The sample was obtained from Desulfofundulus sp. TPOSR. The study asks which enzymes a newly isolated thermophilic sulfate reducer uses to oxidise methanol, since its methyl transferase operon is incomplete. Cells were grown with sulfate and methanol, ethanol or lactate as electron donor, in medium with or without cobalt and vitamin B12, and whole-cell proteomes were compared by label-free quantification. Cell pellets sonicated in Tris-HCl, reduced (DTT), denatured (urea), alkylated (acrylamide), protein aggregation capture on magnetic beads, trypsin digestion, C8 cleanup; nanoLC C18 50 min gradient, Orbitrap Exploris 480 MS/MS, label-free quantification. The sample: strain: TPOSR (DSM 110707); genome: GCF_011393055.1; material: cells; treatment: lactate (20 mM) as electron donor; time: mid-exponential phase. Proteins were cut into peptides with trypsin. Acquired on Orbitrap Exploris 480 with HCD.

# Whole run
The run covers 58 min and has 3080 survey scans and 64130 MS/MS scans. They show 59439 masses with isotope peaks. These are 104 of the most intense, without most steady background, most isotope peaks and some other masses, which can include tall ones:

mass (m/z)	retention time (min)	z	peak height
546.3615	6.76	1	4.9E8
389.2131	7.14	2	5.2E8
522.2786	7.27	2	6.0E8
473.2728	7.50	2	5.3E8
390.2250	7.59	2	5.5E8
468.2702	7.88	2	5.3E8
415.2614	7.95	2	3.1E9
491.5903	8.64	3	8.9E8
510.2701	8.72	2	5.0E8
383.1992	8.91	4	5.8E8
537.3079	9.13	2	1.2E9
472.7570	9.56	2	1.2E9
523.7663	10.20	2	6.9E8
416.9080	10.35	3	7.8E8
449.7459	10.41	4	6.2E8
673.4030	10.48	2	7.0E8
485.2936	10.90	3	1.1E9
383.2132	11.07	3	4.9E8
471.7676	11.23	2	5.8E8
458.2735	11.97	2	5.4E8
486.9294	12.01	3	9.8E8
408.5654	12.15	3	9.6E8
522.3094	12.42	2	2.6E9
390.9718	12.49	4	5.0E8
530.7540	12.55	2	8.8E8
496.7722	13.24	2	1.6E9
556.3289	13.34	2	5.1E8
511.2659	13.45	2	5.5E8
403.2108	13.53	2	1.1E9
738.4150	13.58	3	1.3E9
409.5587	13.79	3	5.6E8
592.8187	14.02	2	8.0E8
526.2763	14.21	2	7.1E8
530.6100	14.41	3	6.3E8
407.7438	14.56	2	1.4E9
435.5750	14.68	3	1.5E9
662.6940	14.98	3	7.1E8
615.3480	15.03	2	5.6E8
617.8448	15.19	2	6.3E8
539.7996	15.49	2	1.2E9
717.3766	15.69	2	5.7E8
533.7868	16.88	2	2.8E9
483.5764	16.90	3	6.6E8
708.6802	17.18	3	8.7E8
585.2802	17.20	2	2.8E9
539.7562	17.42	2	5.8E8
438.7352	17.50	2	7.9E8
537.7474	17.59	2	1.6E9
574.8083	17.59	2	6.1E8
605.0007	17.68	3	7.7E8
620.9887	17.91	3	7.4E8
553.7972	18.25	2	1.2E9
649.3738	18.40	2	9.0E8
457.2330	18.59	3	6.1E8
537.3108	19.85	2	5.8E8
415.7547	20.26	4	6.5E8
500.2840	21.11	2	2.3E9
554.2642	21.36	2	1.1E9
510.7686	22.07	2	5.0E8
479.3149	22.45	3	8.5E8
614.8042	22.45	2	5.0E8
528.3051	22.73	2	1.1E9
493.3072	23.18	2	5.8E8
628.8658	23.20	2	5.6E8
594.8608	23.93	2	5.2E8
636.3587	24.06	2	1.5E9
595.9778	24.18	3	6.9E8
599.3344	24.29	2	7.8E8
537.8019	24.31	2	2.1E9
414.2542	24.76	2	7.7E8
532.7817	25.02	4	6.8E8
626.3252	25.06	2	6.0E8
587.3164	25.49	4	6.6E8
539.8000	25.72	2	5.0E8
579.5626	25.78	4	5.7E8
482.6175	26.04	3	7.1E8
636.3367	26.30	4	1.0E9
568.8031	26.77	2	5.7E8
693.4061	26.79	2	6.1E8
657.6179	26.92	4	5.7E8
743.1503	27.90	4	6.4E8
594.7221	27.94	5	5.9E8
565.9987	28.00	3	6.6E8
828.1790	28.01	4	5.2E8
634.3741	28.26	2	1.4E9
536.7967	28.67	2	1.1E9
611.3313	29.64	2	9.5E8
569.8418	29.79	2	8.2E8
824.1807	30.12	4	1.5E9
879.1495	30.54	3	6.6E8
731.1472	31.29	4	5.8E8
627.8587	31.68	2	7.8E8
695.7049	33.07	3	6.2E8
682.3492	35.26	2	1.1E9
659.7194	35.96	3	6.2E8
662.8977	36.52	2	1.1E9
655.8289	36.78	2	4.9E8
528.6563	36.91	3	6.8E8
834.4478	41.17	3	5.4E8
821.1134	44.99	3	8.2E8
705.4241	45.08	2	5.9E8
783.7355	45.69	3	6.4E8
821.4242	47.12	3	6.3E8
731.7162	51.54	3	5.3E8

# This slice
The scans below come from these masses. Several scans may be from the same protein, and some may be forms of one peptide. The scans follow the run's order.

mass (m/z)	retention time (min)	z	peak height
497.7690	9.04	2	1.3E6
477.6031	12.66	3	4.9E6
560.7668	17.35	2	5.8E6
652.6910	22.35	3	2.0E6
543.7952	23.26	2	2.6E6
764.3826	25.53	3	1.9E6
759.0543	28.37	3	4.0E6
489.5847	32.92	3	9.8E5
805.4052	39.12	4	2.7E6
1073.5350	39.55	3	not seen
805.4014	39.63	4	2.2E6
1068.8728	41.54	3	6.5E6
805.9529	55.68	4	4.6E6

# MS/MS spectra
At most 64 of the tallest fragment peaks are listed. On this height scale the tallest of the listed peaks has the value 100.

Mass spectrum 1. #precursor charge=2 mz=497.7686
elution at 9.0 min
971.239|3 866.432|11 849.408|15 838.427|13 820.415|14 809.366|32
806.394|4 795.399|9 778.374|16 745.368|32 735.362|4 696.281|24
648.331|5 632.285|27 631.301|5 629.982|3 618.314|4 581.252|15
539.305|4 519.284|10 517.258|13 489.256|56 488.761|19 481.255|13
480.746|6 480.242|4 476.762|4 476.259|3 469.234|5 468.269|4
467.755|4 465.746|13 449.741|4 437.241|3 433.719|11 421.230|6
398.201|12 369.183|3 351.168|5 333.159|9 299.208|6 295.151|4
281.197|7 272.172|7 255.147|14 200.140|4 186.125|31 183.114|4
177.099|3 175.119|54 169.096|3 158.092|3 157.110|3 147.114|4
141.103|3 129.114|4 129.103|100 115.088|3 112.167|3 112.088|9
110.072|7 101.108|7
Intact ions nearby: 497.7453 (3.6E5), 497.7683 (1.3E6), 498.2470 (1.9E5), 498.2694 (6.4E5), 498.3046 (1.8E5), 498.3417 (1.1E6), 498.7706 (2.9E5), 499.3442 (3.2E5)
Fragment ions:
489.26 → parent-NH3^2
175.12 → y1
488.76 → parent-H2O^2
778.37 → y6-NH3
849.41 → y7-NH3
820.42 → b7
398.20 → y6^2
433.72 → y7^2
866.43 → y7
519.28 → y4
112.09 → imm(R-NH3)
795.40 → y6
101.11 → a1
631.30 → y5-NH3
648.33 → y5
129.11 → imm(R)
183.11 → b2-NH3
200.14 → b2
158.09 → y1-NH3
476.26 → b4
157.11 → y1-H2O
Sequence: KAFEMGRR 0.98
From: Indolepyruvate ferredoxin oxidoreductase beta subunit (SAMN02745219_00226, A0A1M6API0, Desulfofundulus thermosubterraneus)

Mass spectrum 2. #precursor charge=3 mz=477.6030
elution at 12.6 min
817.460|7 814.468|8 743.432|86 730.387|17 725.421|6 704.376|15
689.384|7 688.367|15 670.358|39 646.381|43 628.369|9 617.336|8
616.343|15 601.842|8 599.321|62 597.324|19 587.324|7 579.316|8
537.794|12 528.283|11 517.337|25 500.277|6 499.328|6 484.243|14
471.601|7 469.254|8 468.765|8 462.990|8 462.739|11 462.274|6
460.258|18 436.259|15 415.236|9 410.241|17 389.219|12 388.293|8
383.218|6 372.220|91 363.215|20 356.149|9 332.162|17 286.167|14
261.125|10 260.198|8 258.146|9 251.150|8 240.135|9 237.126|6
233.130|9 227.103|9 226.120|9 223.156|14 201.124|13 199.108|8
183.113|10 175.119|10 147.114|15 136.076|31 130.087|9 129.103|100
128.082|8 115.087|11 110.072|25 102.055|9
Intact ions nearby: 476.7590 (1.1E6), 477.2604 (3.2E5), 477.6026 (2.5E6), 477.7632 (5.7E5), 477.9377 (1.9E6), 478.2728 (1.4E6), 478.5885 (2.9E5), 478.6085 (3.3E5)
Fragment ions:
129.10 → y1-H2O
372.22 → y6^2
743.43 → y6
599.32 → b5-H2O
646.38 → y5
670.36 → b6-H2O
136.08 → imm(Y)
517.34 → y4
363.22 → y6-H2O^2
597.32 → int(PEEKL)
460.26 → int(KPYA)
332.16 → int(PYA)
436.26 → b4-H2O
147.11 → y1
688.37 → b6
484.24 → int(PEEK)
201.12 → a2
537.79 → y9^2
389.22 → int(KPY)
261.13 → int(PY)
628.37 → y5-H2O
227.10 → int(PE)
240.14 → int(EK-H2O)
356.15 → int(PEE)
233.13 → int(PY-CO)
258.15 → int(EK)
102.06 → a1
130.09 → y1-NH3
388.29 → y3
814.47 → y7
199.11 → int(PE-CO)
617.34 → b5
260.20 → y2
601.84 → y10^2
471.60 → parent-H2O^3
499.33 → y4-H2O
725.42 → y6-H2O
500.28 → int(EEKL)
Sequence: EVKPYAPEEKLK 0.99
From: S-layer homology domain-containing protein (SAMN02745219_02076, A0A1M6HQC9, Desulfofundulus thermosubterraneus)

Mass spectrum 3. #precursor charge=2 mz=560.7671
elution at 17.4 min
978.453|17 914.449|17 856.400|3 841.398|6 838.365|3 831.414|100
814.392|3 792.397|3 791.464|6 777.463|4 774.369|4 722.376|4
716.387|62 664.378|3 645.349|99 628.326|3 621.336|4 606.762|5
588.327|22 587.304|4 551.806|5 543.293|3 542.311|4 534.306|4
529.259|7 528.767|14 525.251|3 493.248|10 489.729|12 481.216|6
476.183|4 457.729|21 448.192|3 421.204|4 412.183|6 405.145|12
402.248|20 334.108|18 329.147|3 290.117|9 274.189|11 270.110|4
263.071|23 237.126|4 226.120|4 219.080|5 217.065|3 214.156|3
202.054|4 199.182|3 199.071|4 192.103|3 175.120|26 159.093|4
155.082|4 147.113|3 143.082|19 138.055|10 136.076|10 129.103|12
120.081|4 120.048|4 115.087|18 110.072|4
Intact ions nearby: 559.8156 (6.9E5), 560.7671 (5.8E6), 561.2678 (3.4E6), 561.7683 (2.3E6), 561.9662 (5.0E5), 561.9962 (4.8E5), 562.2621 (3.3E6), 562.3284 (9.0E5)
Fragment ions:
831.41 → y7
645.35 → y5
716.39 → y6
175.12 → y1
263.07 → int(M[+15.9949]D)
588.33 → y4
457.73 → y8-CH4SO^2
402.25 → y3
143.08 → b2
115.09 → a2
334.11 → int(AM[+15.9949]D)
978.45 → y8
914.45 → y8-CH4SO
528.77 → parent-CH4SO^2
489.73 → y8^2
405.15 → b4
274.19 → y2
493.25 → y9-CH4SO^2
290.12 → b3
481.22 → y8-NH3^2
412.18 → b5-CH4SO
219.08 → int(AM[+15.9949])
226.12 → b3-CH4SO
476.18 → b5
159.09 → imm(W)
628.33 → y5-NH3
814.39 → y7-NH3
525.25 → y9^2
Sequence: AAM[+15.9949]DAGWQVR 0.99
From: Indolepyruvate ferredoxin oxidoreductase beta subunit (SAMN02745219_00226, A0A1M6API0, Desulfofundulus thermosubterraneus)

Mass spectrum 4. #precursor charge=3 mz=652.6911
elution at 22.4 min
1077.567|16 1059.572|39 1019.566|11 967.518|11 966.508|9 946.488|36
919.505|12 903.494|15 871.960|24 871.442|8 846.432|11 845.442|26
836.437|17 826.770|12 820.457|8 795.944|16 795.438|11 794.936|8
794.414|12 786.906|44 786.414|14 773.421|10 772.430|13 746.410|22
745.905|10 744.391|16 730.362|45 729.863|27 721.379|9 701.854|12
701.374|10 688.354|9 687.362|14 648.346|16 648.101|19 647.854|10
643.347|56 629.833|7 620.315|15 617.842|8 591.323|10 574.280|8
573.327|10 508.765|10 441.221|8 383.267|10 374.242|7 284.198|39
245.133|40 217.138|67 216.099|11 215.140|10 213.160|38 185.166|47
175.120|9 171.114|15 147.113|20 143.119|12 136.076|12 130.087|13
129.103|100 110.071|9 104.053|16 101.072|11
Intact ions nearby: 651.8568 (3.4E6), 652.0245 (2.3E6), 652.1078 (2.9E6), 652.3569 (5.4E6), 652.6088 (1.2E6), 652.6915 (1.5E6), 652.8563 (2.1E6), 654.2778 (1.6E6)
Fragment ions:
129.10 → y1-H2O
730.36 → y14^2 M+1
729.86 → y14^2
147.11 → y1
786.41 → y15^2
772.43 → y7
130.09 → y1-NH3
136.08 → imm(Y)
101.07 → imm(Q)
215.14 → b2
573.33 → y5
110.07 → imm(H)
966.51 → y9
871.44 → y17^2
374.24 → y3
Sequence: TIAVIGYGSQGHAQAQNLK 0.55; alternatively TIAVLGYGSQGHAQAQNLK 0.20
From: Ketol-acid reductoisomerase (NADP(+)) (ilvC, A0A1M6E5V0, Desulfofundulus thermosubterraneus), if the peptide is right

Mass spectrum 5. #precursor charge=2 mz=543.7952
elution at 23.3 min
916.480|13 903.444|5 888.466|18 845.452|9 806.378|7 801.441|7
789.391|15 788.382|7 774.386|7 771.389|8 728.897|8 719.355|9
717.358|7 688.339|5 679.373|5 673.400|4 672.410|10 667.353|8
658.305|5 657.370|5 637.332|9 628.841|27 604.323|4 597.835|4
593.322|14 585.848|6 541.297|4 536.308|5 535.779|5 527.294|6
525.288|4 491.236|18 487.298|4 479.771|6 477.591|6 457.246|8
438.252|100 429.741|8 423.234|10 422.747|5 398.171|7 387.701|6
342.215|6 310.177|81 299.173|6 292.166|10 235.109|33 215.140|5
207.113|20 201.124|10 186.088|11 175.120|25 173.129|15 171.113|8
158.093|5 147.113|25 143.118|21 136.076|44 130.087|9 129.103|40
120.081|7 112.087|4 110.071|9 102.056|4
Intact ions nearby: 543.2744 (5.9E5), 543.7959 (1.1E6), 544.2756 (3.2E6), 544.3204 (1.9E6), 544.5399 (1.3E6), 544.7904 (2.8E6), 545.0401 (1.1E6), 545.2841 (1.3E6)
Fragment ions:
175.12 → y1
143.12 → a2
916.48 → y8
672.41 → y6
171.11 → b2
801.44 → y7
158.09 → y1-NH3
102.06 → imm(E)
112.09 → imm(R-NH3)
Sequence: GLDEEGVVLR 0.90
From: S-layer homology domain-containing protein (SAMN02745219_02076, A0A1M6HQC9, Desulfofundulus thermosubterraneus)

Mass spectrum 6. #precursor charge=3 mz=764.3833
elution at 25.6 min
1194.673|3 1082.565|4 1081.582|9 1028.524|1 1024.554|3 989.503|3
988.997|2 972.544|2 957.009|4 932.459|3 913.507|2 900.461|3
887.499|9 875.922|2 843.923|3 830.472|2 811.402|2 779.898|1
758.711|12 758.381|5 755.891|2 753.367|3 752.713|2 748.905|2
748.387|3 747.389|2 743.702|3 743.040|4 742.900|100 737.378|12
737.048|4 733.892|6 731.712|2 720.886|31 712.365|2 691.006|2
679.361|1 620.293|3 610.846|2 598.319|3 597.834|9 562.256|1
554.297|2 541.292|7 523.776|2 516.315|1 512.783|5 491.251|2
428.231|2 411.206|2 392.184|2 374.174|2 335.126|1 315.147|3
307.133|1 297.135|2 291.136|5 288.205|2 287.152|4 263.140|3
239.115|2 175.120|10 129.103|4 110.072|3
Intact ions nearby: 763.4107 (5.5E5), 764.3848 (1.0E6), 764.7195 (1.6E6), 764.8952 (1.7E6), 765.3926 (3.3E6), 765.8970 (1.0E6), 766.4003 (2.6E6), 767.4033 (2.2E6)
Fragment ions:
758.71 → parent-NH3^3
175.12 → y1
758.38 → parent-H2O^3
287.15 → a2
957.01 → y16-CH4SO^2
932.46 → y15^2
989.50 → y16^2 M+1
900.46 → y15-CH4SO^2
315.15 → b2
843.92 → y14-CH4SO^2
875.92 → y14^2
989.00 → y16^2
811.40 → y13^2
428.23 → b3
297.14 → b2-H2O
411.21 → b3-NH3
Sequence: QWILENQANRPM[+15.9949]FNAMRR 0.55; alternatively QWILENQANRPMFNAM[+15.9949]RR 0.35
From: a variant or close relative of Ketol-acid reductoisomerase (NADP(+)) (ilvC, A0A1M6E5V0, Desulfofundulus thermosubterraneus)

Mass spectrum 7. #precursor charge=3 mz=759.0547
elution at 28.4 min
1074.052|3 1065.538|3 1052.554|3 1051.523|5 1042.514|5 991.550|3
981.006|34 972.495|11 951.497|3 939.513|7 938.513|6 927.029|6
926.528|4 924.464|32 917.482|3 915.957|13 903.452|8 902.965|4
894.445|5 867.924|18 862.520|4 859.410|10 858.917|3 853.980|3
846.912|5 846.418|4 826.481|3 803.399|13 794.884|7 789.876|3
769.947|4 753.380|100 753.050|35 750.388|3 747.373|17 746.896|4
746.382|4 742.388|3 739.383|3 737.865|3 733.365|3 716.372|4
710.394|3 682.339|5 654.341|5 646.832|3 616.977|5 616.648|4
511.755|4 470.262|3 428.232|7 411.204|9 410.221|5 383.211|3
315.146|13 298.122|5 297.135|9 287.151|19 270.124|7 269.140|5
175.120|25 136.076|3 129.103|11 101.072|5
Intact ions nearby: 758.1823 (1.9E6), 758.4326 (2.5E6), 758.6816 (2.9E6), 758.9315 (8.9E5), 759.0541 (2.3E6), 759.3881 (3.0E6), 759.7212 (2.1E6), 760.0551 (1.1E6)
Fragment ions:
753.38 → parent-NH3^3
753.05 → parent-H2O^3
981.01 → y16^2
924.46 → y15^2
175.12 → y1
287.15 → a2
867.92 → y14^2
915.96 → y15-NH3^2
315.15 → b2
803.40 → y13^2
972.50 → y16-NH3^2
859.41 → y14-NH3^2
297.14 → b2-H2O
411.20 → b3-NH3
428.23 → b3
794.88 → y13-NH3^2
1042.51 → b17-NH3^2
616.98 → y15^3 M+1
654.34 → y16^3
101.07 → a1
410.22 → b3-H2O
298.12 → b2-NH3
682.34 → y11^2
894.45 → b7-H2O
746.38 → y12^2
616.65 → y15^3
511.76 → y8^2
1074.05 → y17^2
646.83 → y10^2
858.92 → y14-H2O^2
737.87 → y12-NH3^2
470.26 → int(ILEN)
1065.54 → y17-NH3^2
Sequence: QWILENQANRPMFNAMRR 0.99
From: a variant or close relative of Ketol-acid reductoisomerase (NADP(+)) (ilvC, A0A1M6E5V0, Desulfofundulus thermosubterraneus)

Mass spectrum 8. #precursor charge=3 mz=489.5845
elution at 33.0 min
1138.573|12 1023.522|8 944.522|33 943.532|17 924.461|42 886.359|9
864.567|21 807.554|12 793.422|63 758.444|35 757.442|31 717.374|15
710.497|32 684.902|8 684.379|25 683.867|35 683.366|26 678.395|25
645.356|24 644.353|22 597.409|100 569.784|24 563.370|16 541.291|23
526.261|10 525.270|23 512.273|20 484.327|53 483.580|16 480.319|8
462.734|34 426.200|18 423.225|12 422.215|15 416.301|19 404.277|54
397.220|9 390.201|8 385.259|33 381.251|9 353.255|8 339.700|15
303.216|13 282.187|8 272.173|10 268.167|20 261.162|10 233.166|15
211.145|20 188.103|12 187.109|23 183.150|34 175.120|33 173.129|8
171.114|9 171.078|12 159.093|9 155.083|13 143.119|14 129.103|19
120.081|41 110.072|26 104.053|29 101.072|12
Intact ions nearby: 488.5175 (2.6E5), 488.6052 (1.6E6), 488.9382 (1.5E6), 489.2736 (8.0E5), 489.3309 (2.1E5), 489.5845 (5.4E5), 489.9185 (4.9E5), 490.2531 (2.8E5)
Fragment ions: no ion series assigned
Sequence: unassigned

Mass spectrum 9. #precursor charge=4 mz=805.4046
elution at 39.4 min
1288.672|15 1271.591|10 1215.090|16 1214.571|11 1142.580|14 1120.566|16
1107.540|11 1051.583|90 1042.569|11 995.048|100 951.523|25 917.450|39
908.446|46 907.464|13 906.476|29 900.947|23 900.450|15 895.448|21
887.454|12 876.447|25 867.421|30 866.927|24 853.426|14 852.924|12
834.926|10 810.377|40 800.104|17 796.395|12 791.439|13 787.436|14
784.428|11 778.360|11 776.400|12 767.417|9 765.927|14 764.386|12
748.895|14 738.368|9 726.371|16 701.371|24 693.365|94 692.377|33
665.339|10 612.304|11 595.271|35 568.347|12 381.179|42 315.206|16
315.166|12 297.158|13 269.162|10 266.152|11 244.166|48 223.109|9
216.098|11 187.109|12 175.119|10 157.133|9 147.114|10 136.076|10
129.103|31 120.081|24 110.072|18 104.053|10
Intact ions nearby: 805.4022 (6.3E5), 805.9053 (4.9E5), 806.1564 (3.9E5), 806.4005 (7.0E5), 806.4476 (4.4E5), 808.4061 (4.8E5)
Fragment ions: no ion series assigned
Sequence: no confident match

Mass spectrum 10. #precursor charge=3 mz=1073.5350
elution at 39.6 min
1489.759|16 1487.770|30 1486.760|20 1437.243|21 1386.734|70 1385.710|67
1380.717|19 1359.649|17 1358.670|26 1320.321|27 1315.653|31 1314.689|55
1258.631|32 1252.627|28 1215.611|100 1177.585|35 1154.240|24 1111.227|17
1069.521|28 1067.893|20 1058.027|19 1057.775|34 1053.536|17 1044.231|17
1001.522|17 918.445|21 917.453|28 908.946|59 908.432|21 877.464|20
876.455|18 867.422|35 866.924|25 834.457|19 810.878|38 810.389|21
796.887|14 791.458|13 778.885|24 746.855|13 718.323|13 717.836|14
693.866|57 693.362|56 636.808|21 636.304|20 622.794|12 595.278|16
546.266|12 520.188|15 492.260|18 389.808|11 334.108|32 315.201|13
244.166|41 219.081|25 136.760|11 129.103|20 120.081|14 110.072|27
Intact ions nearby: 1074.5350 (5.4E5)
Fragment ions: no ion series assigned
Sequence: no confident match

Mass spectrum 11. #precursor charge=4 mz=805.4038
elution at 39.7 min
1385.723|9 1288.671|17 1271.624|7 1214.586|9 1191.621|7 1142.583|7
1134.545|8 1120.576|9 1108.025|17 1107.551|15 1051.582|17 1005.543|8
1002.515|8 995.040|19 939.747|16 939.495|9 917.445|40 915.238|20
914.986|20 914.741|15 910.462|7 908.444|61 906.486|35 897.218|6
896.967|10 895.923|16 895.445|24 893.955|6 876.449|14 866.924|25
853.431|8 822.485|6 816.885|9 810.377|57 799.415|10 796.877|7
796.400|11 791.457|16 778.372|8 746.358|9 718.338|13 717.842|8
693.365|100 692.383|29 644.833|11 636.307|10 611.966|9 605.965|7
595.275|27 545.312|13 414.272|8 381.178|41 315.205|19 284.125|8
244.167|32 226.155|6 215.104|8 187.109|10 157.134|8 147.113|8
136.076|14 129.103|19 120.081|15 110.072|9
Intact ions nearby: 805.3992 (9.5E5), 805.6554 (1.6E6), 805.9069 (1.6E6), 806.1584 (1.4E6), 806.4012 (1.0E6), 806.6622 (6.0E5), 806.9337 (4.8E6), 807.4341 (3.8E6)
Fragment ions: no ion series assigned
Sequence: none found

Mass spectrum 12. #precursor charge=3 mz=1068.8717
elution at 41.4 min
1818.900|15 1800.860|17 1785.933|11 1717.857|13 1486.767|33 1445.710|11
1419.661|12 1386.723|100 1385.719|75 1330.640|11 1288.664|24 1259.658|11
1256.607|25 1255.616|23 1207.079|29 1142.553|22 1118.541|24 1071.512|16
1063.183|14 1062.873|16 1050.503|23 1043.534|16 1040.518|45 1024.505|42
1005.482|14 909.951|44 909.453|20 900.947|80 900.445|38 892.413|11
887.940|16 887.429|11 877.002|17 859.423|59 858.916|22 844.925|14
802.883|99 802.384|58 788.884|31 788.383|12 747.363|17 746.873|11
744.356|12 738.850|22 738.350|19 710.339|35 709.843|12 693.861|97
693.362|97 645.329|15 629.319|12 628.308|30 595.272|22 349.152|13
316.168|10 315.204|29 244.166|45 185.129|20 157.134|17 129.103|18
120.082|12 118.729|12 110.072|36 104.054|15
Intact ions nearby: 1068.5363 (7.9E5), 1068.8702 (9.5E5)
Fragment ions:
802.88 → b14^2 M+1
900.95 → b16-NH3^2
802.38 → b14^2
244.17 → y2
909.95 → b16^2 M+1
900.45 → b16-H2O^2
110.07 → imm(H)
628.31 → b11^2
315.20 → y3
1118.54 → b10
1255.62 → b11
858.92 → b15^2
738.85 → b13^2 M+1
909.45 → b16^2
185.13 → b2
738.35 → b13^2
129.10 → y1-H2O
1800.86 → b16-NH3
157.13 → a2
1062.87 → parent-H2O^3
104.05 → imm(M)
1063.18 → parent-NH3^3
349.15 → int(YGQ)
744.36 → b7
120.08 → imm(F)
709.84 → b12^2
1445.71 → b26^2
316.17 → b3
Sequence: ALMFSHGFNIHYGQITPPGDVDVFM[+15.9949]VAPK 0.90
From: a variant or close relative of Ketol-acid reductoisomerase (NADP(+)) (ilvC, A0A1M6E5V0, Desulfofundulus thermosubterraneus)

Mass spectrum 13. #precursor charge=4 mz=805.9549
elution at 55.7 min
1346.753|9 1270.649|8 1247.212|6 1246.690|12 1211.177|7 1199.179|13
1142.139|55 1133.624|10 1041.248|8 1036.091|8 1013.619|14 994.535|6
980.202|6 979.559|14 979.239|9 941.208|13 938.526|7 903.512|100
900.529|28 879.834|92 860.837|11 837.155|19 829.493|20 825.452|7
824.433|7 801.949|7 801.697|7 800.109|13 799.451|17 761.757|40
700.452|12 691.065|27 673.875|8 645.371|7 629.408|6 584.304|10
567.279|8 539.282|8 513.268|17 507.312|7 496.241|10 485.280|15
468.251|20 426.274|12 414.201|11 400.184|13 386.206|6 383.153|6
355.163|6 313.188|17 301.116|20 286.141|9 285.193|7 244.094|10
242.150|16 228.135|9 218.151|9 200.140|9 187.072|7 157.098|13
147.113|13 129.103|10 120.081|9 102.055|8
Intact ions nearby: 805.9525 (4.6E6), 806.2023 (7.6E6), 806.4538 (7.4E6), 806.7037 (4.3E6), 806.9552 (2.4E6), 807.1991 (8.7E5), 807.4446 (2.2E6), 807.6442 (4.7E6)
Fragment ions:
903.51 → y27^3
879.83 → y26^3
1142.14 → y22^2
761.76 → y22^3
900.53 → y9
691.07 → y20^3
301.12 → int(GEN)
829.49 → y8
837.16 → y24^3
799.45 → y23^3
513.27 → b5
313.19 → int(LAGA)
242.15 → int(LAG)
1013.62 → y10
941.21 → y28^3
400.18 → b4
147.11 → y1
157.10 → b2
1246.69 → y24-NH3^2
700.45 → y7
414.20 → int(GENL)
584.30 → b6
496.24 → b5-NH3
129.10 → a2
244.09 → int(EN)
1133.62 → y22-NH3^2
286.14 → b3
218.15 → y2
1346.75 → y13
200.14 → y2-H2O
228.14 → int(NL)
120.08 → imm(F)
102.06 → imm(E)
1036.09 → y20^2
1041.25 → y31^3
673.88 → y13^2
567.28 → b6-NH3
507.31 → y10^2
187.07 → int(GE)
825.45 → b9
801.95 → parent-NH3^4 M+1
938.53 → b10
801.70 → parent-NH3^4
645.37 → y12^2
629.41 → y6
383.15 → b4-NH3
Sequence: VGENLAGALIPDGRADVLLGFELAEAARALAK 0.99
From: Indolepyruvate ferredoxin oxidoreductase beta subunit (SAMN02745219_00226, A0A1M6API0, Desulfofundulus thermosubterraneus)

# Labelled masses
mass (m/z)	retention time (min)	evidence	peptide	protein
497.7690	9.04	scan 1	KAFEMGRR	Indolepyruvate ferredoxin oxidoreductase beta subunit (A0A1M6API0)
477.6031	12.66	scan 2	EVKPYAPEEKLK	S-layer homology domain-containing protein (A0A1M6HQC9)
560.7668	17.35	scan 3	AAM[+15.9949]DAGWQVR	Indolepyruvate ferredoxin oxidoreductase beta subunit (A0A1M6API0)
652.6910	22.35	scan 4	TIAVIGYGSQGHAQAQNLK (uncertain)	ilvC, if the peptide is right
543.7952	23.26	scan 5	GLDEEGVVLR	S-layer homology domain-containing protein (A0A1M6HQC9)
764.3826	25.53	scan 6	QWILENQANRPM[+15.9949]FNAMRR (site uncertain)	a variant or close relative of ilvC
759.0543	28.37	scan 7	QWILENQANRPMFNAMRR	a variant or close relative of ilvC
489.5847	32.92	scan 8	not assigned	-
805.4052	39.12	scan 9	not assigned	-
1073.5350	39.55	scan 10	not assigned	-
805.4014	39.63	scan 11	not assigned	-
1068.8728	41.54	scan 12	ALMFSHGFNIHYGQITPPGDVDVFM[+15.9949]VAPK	a variant or close relative of ilvC
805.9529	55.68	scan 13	VGENLAGALIPDGRADVLLGFELAEAARALAK	Indolepyruvate ferredoxin oxidoreductase beta subunit (A0A1M6API0)

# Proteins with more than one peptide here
- Scans 1, 3 and 13: 3 peptides of Indolepyruvate ferredoxin oxidoreductase beta subunit (SAMN02745219_00226, A0A1M6API0, Desulfofundulus thermosubterraneus). These scans cover residues 25-34, 54-85 and 184-191 of its 196 residues.
- Scans 2 and 5: 2 peptides of S-layer homology domain-containing protein (SAMN02745219_02076, A0A1M6HQC9, Desulfofundulus thermosubterraneus). These scans cover residues 117-128 and 199-208 of its 1443 residues.
- Scans 6, 7 and 12: 2 peptides of Ketol-acid reductoisomerase (NADP(+)) (ilvC, A0A1M6E5V0, Desulfofundulus thermosubterraneus) or of its close relatives. Scan 4 may belong here too.